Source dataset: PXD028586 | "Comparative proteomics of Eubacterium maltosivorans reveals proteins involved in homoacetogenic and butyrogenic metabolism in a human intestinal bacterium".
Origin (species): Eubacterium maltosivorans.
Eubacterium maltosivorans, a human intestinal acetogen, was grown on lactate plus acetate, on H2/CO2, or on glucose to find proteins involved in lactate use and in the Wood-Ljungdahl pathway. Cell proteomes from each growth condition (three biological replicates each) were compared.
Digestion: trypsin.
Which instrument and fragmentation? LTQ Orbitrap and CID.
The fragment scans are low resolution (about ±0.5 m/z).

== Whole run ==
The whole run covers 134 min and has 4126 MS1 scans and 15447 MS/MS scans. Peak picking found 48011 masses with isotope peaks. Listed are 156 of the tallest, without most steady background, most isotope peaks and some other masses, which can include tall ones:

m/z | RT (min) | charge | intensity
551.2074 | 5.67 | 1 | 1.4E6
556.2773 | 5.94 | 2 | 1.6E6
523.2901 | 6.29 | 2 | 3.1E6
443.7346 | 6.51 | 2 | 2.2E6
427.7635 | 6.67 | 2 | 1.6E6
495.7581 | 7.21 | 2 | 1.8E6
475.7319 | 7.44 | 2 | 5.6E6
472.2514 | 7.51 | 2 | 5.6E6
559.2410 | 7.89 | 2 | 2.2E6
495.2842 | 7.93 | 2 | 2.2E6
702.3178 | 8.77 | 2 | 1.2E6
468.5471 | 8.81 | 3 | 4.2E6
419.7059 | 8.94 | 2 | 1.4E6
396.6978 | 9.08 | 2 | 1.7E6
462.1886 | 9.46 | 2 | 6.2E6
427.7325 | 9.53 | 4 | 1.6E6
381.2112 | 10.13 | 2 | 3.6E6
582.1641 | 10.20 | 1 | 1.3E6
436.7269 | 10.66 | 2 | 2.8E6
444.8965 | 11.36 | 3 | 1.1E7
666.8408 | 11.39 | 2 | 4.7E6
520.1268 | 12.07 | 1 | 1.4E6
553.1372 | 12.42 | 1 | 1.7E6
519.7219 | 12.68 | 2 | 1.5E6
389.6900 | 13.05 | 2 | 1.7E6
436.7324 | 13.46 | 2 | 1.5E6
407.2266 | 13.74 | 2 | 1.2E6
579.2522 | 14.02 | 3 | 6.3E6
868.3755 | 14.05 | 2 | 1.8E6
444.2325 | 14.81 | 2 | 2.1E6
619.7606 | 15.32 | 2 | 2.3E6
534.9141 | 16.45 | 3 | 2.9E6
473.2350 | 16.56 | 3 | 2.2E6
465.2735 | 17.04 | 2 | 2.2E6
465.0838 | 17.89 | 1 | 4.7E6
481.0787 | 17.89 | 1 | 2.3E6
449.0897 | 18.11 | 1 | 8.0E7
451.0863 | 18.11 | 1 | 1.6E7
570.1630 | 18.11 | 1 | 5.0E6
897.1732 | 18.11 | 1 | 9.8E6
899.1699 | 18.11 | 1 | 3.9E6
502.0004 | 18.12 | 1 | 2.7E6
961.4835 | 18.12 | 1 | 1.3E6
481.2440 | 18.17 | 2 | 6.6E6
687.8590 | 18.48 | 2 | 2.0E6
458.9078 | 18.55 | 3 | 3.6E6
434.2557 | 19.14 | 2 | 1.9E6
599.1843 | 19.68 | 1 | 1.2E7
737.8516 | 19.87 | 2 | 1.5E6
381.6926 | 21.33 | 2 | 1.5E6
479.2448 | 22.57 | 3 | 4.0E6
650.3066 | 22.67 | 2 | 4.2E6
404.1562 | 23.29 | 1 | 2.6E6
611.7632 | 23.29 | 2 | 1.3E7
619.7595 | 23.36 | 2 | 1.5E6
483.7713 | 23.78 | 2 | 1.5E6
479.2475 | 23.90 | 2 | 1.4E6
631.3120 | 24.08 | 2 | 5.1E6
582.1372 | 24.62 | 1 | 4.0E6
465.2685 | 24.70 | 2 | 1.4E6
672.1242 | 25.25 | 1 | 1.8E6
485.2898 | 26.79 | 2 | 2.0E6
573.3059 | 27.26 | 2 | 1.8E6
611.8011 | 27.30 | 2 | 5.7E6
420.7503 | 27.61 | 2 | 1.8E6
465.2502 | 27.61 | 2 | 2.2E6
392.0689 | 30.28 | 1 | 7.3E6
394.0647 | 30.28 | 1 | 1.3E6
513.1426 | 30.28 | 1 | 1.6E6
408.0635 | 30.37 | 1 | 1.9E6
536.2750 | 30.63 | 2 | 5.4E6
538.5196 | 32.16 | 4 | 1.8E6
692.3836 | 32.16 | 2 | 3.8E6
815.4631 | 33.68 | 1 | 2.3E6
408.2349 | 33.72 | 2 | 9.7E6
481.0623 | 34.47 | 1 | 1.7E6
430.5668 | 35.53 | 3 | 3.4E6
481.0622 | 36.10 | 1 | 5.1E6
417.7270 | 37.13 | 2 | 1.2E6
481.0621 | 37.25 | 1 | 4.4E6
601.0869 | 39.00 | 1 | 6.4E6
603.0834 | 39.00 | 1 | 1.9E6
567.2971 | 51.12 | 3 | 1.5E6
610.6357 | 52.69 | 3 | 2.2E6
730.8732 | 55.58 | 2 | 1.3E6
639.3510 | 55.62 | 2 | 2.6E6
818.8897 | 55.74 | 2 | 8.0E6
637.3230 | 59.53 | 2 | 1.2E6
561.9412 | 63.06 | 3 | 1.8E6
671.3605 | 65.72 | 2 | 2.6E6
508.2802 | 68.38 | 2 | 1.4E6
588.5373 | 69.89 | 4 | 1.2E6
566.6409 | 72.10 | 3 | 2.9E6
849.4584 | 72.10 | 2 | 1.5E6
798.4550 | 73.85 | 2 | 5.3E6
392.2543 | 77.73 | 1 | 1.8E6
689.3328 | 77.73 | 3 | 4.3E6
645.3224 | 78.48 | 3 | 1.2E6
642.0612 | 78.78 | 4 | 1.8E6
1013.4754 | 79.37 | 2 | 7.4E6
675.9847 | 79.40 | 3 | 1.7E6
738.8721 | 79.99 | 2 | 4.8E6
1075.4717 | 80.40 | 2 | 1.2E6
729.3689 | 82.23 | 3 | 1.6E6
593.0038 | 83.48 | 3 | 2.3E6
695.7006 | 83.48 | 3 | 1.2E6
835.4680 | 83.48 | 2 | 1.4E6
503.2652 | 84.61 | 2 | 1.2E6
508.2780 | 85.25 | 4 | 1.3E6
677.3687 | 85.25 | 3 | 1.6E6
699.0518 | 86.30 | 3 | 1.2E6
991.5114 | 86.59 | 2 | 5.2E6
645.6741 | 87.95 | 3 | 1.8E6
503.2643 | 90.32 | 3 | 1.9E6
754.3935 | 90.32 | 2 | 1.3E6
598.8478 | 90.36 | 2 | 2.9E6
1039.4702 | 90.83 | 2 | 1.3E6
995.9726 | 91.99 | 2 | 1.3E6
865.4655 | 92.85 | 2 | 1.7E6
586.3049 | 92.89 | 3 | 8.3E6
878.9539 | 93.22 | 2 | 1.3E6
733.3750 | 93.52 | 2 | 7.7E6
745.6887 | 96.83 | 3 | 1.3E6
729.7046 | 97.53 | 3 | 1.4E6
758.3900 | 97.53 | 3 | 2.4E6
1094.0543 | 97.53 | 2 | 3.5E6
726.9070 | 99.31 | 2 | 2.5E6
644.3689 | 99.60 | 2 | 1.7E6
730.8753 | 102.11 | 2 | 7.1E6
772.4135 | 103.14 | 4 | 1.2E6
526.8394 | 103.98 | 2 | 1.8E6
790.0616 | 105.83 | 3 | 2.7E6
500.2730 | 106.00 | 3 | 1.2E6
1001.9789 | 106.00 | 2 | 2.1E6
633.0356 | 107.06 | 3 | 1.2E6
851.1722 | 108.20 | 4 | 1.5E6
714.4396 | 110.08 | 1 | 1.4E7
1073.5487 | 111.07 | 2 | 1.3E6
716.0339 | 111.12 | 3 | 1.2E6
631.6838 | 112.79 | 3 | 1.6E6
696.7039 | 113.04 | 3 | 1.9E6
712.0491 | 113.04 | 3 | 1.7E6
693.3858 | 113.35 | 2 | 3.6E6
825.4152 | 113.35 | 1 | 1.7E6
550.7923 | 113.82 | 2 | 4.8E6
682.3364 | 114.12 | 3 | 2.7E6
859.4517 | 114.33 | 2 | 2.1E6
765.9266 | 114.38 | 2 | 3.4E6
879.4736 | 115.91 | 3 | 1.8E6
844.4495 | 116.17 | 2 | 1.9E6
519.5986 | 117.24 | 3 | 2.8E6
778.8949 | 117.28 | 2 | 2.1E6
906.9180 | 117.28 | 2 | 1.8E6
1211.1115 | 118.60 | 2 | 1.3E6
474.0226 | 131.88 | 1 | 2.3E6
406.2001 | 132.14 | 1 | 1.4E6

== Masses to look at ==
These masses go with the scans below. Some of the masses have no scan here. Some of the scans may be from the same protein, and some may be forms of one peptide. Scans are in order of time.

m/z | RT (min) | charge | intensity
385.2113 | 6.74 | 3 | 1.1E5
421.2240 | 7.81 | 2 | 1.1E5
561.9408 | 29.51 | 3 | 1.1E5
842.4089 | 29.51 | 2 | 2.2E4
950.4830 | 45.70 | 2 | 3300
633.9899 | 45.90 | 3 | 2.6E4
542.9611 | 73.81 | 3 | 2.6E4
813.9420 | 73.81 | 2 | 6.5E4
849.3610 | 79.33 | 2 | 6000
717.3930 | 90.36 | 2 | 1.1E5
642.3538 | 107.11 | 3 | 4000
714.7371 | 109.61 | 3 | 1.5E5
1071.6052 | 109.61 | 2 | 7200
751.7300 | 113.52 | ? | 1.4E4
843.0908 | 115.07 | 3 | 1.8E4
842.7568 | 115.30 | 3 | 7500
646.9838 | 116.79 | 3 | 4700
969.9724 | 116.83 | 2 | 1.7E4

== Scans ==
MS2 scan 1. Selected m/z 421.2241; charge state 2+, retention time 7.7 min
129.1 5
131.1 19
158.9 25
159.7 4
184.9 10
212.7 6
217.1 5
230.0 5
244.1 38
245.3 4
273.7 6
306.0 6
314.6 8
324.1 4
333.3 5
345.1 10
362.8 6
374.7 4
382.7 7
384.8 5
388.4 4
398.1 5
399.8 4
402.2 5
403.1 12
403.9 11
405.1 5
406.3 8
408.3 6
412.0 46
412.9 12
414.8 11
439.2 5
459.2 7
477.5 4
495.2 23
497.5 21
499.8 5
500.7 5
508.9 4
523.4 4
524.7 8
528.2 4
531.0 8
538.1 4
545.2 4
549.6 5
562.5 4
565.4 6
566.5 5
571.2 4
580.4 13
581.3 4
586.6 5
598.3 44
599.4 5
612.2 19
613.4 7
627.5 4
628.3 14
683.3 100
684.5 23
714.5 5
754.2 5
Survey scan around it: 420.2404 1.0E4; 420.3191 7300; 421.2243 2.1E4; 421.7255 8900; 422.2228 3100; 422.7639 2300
Interpreted peaks: 129.1 -> y1-H2O; 131.1 -> a2; 158.9 -> b2; 230.0 -> b3; 244.1 -> y2; 345.1 -> b4; 402.2 -> b5; 412.0 -> precursor-H2O 2+; 598.3 -> b7; 599.4 -> b7 M+1; 612.2 -> y6; 613.4 -> y6 M+1; 683.3 -> y7
Proposed peptide: SAADGPVPK
Confidence in the match: 99%
Also possible: none found
From: Zinc ribbon domain-containing protein (CPZ25_006465, A0A4P9C6N6)

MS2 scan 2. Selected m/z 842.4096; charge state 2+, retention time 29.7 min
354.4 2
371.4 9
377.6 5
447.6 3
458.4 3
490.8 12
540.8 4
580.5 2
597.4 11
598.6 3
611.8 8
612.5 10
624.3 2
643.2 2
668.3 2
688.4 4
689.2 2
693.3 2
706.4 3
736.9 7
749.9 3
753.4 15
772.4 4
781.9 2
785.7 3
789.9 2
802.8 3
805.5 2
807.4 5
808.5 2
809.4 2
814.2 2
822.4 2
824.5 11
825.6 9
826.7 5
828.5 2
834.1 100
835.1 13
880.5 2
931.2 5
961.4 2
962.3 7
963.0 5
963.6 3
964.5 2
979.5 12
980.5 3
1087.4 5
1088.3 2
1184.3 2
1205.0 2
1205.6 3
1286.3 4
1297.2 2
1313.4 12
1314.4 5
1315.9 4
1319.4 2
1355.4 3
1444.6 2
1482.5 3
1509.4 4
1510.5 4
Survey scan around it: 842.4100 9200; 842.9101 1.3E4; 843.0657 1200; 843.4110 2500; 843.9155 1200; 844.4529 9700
Interpreted peaks: 371.4 -> y3; 597.4 -> y5; 598.6 -> y5 M+1; 611.8 -> y10 2+; 749.9 -> y12 2+; 753.4 -> y6; 931.2 -> b8; 961.4 -> y8-H2O; 979.5 -> y8; 980.5 -> y8 M+1; 1087.4 -> b9; 1088.3 -> b9 M+1; 1205.6 -> y10-NH3; 1313.4 -> b11; 1314.4 -> b11 M+1; 1509.4 -> b13; 1510.5 -> b13 M+1
Proposed peptide: NAFENEPERPEPVR
Confidence in the match: 99%
Also possible: none found
From: Zinc ribbon domain-containing protein (CPZ25_006465, A0A4P9C6N6)

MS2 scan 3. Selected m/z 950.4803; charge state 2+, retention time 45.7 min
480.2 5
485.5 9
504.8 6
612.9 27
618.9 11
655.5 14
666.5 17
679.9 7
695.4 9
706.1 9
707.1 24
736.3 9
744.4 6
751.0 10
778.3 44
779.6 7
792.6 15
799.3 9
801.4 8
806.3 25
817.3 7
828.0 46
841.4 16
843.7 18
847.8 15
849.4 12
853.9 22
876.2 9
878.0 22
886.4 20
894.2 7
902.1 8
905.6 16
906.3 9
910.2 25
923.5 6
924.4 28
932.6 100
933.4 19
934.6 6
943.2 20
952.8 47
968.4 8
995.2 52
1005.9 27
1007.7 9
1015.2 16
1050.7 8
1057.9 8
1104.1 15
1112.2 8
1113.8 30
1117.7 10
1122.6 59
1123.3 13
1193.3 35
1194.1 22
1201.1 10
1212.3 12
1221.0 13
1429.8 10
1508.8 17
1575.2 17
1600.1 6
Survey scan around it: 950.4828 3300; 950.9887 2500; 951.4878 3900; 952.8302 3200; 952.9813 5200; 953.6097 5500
Interpreted peaks: 707.1 -> y7; 736.3 -> y15 2+; 778.3 -> y8; 828.0 -> b17 2+; 886.4 -> b9; 1113.8 -> y11; 1122.6 -> b11; 1193.3 -> b12; 1194.1 -> b12 M+1
Proposed peptide: SNVQDGSVVHVAPGGYSVK
Confidence in the match: 90%
Also possible: none found
From: Gamma carbonic anhydrase family protein (CPZ25_015225, A0A4P9CD02)

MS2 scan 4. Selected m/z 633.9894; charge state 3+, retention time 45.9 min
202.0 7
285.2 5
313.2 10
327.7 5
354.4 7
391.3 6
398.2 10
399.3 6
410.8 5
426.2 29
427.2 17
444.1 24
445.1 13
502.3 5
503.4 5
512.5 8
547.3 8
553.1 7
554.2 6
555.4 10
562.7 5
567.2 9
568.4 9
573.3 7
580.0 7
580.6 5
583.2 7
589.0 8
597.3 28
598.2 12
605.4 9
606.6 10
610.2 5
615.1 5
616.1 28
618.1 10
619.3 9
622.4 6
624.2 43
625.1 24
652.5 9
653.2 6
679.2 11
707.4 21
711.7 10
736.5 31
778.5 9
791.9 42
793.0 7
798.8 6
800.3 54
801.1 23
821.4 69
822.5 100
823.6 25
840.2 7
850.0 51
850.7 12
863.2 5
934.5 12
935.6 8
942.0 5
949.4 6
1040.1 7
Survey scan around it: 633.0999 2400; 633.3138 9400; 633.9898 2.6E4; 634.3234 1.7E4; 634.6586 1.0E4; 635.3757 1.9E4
Same neutral mass as scan 3, in a different charge state and at about the same time. The peaks in common include scan 3's y7, y8 and y15 2+.
Interpreted peaks: 202.0 -> b2; 354.4 -> y7 2+; 444.1 -> b9 2+; 512.5 -> b10 2+; 567.2 -> y17 3+; 583.2 -> b6-H2O; 597.3 -> b12 2+; 610.2 -> y6; 679.2 -> y14 2+; 707.4 -> y7; 736.5 -> y15 2+; 778.5 -> y8; 800.3 -> y16 2+; 850.0 -> y17 2+
Proposed peptide: SNVQDGSVVHVAPGGYSVK
Confidence in the match: 99%
Also possible: none found
From: Gamma carbonic anhydrase family protein (CPZ25_015225, A0A4P9CD02)

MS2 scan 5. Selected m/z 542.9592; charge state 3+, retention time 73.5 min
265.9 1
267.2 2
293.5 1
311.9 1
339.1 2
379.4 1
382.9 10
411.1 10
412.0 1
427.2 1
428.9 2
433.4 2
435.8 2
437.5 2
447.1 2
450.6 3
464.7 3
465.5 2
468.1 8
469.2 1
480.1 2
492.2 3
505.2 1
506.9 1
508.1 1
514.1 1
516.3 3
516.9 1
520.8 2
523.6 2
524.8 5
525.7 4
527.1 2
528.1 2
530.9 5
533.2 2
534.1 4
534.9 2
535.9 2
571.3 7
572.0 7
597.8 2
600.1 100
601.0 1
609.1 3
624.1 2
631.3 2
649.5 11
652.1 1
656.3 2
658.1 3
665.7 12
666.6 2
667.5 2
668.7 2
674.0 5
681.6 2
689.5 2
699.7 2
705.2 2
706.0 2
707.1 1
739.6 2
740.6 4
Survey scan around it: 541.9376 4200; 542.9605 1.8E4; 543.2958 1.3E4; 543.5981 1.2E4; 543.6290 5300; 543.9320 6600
Interpreted peaks: 411.1 -> b4-H2O; 412.0 -> b4-H2O M+1; 464.7 -> y8 2+; 600.1 -> y11 2+; 649.5 -> y12 2+
Proposed peptide: ESLVGGRPLEELEAK
Confidence in the match: 98%
Also possible: none found
From: Thioredoxin (trxA, A0A4V1GLZ1)

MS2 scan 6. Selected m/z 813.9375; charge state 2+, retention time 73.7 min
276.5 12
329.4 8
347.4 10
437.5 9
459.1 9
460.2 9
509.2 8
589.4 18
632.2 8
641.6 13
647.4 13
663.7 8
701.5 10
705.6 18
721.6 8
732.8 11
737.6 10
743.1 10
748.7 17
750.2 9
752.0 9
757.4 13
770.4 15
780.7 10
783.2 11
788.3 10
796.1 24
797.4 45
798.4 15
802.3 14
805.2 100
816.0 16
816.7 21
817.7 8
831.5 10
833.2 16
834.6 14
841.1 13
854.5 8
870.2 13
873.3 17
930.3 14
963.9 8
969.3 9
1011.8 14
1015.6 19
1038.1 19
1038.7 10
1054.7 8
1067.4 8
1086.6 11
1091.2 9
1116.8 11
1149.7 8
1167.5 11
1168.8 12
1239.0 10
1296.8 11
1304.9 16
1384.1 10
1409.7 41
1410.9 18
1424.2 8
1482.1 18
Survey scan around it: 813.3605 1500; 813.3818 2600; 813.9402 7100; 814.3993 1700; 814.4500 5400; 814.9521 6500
Interpreted peaks: 329.4 -> y3-H2O; 347.4 -> y3; 589.4 -> y5; 805.2 -> precursor-H2O 2+; 831.5 -> y7; 1038.7 -> b10; 1149.7 -> b11-H2O; 1167.5 -> b11; 1409.7 -> b13
Proposed peptide: ESLVGGRPLEELEAK
Confidence in the match: 90%
Also possible: none found
From: Thioredoxin (trxA, A0A4V1GLZ1)

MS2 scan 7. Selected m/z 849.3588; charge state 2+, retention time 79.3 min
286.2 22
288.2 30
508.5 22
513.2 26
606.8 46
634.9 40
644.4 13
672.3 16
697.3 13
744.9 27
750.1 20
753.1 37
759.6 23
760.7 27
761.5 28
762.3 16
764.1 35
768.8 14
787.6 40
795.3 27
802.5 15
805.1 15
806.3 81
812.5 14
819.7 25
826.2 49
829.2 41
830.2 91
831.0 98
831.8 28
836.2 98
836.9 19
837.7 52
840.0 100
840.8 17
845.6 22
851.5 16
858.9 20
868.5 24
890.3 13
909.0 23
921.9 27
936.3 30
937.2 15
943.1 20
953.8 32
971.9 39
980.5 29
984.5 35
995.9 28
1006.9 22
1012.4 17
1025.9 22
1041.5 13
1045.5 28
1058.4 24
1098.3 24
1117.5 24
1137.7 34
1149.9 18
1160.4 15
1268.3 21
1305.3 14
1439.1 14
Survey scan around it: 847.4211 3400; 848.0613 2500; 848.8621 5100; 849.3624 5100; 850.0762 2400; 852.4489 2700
Interpreted peaks: no assignments
Proposed peptide: no confident match

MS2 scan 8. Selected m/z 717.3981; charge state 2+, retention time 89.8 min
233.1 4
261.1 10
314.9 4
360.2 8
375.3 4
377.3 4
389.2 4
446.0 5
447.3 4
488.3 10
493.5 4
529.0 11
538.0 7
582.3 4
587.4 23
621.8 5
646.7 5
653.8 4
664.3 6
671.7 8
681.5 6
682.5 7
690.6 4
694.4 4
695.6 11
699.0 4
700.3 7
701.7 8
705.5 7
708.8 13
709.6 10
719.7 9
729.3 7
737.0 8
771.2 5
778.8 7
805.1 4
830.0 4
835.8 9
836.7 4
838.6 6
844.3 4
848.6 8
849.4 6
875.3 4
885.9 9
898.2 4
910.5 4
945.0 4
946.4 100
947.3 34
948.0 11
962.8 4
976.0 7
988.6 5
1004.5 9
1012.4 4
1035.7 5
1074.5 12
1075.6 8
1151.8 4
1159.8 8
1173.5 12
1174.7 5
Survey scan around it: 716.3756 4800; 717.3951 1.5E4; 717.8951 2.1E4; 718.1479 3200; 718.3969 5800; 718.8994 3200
Interpreted peaks: 233.1 -> a2; 261.1 -> b2; 360.2 -> b3; 488.3 -> b4; 587.4 -> y11 2+; 664.3 -> y6; 946.4 -> y9; 947.3 -> y9 M+1; 988.6 -> b9; 1074.5 -> y10; 1075.6 -> y10 M+1; 1173.5 -> y11
Proposed peptide: FLVQPGQFAAVEK
Confidence in the match: 99%
Also possible: none found
From: Phosphate propanoyltransferase (CPZ25_020025, A0A4P9CCT2)

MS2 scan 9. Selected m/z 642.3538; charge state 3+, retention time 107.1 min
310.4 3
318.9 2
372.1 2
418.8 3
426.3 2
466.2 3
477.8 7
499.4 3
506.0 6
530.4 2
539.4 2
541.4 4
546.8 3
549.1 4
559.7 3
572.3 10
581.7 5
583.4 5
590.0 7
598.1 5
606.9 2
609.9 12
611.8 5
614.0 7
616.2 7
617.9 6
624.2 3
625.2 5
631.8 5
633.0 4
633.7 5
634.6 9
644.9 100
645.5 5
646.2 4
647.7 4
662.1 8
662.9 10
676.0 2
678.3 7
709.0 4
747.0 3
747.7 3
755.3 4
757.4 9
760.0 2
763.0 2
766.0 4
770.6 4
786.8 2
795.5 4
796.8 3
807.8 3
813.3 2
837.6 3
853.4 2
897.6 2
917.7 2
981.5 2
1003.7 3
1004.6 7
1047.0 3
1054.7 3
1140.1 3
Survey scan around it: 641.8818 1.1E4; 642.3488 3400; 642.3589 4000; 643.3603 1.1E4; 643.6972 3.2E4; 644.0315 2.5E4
Interpreted peaks: no assignments
Proposed peptide: not identified

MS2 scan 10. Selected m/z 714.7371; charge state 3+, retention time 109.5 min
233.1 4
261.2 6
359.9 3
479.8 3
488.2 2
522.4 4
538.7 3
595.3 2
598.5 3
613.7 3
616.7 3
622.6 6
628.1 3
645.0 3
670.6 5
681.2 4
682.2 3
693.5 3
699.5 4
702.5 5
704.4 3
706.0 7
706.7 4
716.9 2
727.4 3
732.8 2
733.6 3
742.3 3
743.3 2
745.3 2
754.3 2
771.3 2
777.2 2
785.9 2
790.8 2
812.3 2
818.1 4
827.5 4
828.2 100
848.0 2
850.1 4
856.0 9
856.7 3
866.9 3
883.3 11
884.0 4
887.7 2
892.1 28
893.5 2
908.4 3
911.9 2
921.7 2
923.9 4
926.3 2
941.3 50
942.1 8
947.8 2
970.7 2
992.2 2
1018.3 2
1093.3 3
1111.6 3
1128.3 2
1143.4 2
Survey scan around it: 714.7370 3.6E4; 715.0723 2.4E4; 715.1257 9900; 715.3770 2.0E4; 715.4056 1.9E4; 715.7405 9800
Interpreted peaks: 233.1 -> a2; 261.2 -> b2; 488.2 -> b4; 727.4 -> y7; 828.2 -> y16 2+; 883.3 -> y17-H2O 2+ or y17-NH3 2+; 892.1 -> y17 2+; 921.7 -> b17 2+; 941.3 -> y18 2+ or b18-H2O 2+
Proposed peptide: FLVQPGQFAAVEKVDIVGPK
Confidence in the match: 90%
Also possible: none found
From: Phosphate propanoyltransferase (CPZ25_020025, A0A4P9CCT2)

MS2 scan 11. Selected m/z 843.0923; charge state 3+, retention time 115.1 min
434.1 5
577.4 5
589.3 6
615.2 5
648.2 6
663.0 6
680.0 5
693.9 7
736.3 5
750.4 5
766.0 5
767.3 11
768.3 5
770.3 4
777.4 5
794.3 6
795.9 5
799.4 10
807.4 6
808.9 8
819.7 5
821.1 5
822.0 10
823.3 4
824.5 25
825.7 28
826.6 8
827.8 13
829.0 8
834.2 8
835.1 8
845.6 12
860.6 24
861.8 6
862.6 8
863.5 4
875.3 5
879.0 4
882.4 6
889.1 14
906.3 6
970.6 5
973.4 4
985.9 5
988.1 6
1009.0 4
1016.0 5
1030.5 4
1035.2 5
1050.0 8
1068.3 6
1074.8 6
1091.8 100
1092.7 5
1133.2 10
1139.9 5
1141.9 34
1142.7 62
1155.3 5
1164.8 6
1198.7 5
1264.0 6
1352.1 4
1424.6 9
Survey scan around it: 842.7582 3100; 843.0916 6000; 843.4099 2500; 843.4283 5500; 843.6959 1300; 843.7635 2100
Interpreted peaks: 663.0 -> y12 2+; 693.9 -> b12 2+; 750.4 -> y6; 767.3 -> b13 2+; 795.9 -> b14 2+; 807.4 -> y7; 845.6 -> b7; 860.6 -> b15 2+; 889.1 -> b16 2+; 1035.2 -> b18 2+; 1091.8 -> b19 2+; 1133.2 -> b20-H2O 2+; 1141.9 -> b20 2+
Proposed peptide: HIHLSQEDLEALFGEGYELTPK isolated at M+1
Confidence in the match: 90%
Also possible: none found
From: Phosphate propanoyltransferase (CPZ25_020025, A0A4P9CCT2)

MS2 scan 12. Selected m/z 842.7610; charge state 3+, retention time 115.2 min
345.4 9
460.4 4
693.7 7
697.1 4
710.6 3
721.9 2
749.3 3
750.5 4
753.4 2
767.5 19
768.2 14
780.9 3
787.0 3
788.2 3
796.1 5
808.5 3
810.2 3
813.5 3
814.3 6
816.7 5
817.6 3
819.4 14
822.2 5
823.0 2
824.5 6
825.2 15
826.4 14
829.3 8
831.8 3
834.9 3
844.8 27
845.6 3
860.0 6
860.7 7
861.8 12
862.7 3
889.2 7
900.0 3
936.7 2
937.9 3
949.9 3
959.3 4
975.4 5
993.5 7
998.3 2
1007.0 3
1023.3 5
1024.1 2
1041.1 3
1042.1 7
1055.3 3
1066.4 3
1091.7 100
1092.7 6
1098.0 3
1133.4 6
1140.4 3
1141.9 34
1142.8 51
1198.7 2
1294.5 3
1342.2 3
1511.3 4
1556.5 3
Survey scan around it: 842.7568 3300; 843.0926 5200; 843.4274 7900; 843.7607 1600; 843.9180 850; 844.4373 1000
Interpreted peaks: 345.4 -> y3; 750.5 -> y6; 767.5 -> b13 2+; 796.1 -> b14 2+; 860.7 -> b15 2+; 889.2 -> b16 2+; 993.5 -> y9; 1091.7 -> b19 2+; 1141.9 -> b20 2+
Proposed peptide: HIHLSQEDLEALFGEGYELTPK
Confidence in the match: 90%
Also possible: none found
From: Phosphate propanoyltransferase (CPZ25_020025, A0A4P9CCT2)

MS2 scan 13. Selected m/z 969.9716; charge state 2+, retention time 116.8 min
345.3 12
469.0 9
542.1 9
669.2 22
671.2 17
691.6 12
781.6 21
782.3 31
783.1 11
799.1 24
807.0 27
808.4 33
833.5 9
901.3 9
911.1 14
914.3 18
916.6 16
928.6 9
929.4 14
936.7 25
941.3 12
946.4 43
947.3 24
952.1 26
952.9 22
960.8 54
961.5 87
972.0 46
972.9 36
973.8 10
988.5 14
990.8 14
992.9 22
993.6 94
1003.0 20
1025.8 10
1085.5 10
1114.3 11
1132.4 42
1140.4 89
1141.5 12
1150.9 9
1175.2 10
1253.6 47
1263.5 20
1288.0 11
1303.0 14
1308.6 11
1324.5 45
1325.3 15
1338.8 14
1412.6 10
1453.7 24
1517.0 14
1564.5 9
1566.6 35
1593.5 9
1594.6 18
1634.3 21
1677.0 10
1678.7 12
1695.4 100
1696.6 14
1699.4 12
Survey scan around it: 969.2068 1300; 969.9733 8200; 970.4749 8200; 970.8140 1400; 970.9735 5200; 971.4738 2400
Interpreted peaks: 469.0 -> b4-NH3 or y8 2+; 669.2 -> b6-NH3; 782.3 -> b7-NH3; 783.1 -> b7-NH3 M+1; 799.1 -> b7; 929.4 -> b8-NH3; 946.4 -> b8; 947.3 -> b8 M+1; 960.8 -> precursor-H2O 2+; 993.6 -> y9; 1114.3 -> b10-H2O; 1132.4 -> b10; 1140.4 -> y10; 1141.5 -> y10 M+1; 1253.6 -> y11; 1324.5 -> y12; 1453.7 -> y13; 1566.6 -> y14; 1594.6 -> b14; 1678.7 -> b15-NH3
Proposed peptide: QEDLEALFGEGYELTPK
Confidence in the match: 99%
Also possible: none found
From: Phosphate propanoyltransferase (CPZ25_020025, A0A4P9CCT2)

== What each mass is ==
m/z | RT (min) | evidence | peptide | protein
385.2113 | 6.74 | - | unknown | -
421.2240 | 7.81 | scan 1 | SAADGPVPK | Zinc ribbon domain-containing protein (A0A4P9C6N6)
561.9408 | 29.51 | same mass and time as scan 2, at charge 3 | NAFENEPERPEPVR | Zinc ribbon domain-containing protein (A0A4P9C6N6)
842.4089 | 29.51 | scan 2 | NAFENEPERPEPVR | Zinc ribbon domain-containing protein (A0A4P9C6N6)
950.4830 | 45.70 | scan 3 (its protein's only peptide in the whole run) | SNVQDGSVVHVAPGGYSVK | Gamma carbonic anhydrase family protein (A0A4P9CD02) (rests on one peptide)
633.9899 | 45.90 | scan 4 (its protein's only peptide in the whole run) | SNVQDGSVVHVAPGGYSVK | Gamma carbonic anhydrase family protein (A0A4P9CD02) (rests on one peptide)
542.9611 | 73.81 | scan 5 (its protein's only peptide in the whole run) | ESLVGGRPLEELEAK | trxA (rests on one peptide)
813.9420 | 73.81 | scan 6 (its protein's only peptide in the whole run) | ESLVGGRPLEELEAK | trxA (rests on one peptide)
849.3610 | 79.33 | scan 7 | unknown | -
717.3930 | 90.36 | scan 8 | FLVQPGQFAAVEK | Phosphate propanoyltransferase (A0A4P9CCT2)
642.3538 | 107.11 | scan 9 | unknown | -
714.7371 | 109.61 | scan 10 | FLVQPGQFAAVEKVDIVGPK | Phosphate propanoyltransferase (A0A4P9CCT2)
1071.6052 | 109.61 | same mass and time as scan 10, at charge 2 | FLVQPGQFAAVEKVDIVGPK | Phosphate propanoyltransferase (A0A4P9CCT2)
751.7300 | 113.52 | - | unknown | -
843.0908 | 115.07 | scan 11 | HIHLSQEDLEALFGEGYELTPK isolated at M+1 | Phosphate propanoyltransferase (A0A4P9CCT2)
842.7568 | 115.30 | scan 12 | HIHLSQEDLEALFGEGYELTPK | Phosphate propanoyltransferase (A0A4P9CCT2)
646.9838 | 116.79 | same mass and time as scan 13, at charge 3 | QEDLEALFGEGYELTPK | Phosphate propanoyltransferase (A0A4P9CCT2)
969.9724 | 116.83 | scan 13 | QEDLEALFGEGYELTPK | Phosphate propanoyltransferase (A0A4P9CCT2)

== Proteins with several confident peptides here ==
- Scans 1 and 2: 2 peptides of Zinc ribbon domain-containing protein (CPZ25_006465, A0A4P9C6N6). These scans cover residues 112-134 of its 209 residues.
- Scans 8, 10, 11, 12 and 13: 4 peptides of Phosphate propanoyltransferase (CPZ25_020025, A0A4P9CCT2). These scans cover residues 13-34 and 36-55 of its 219 residues.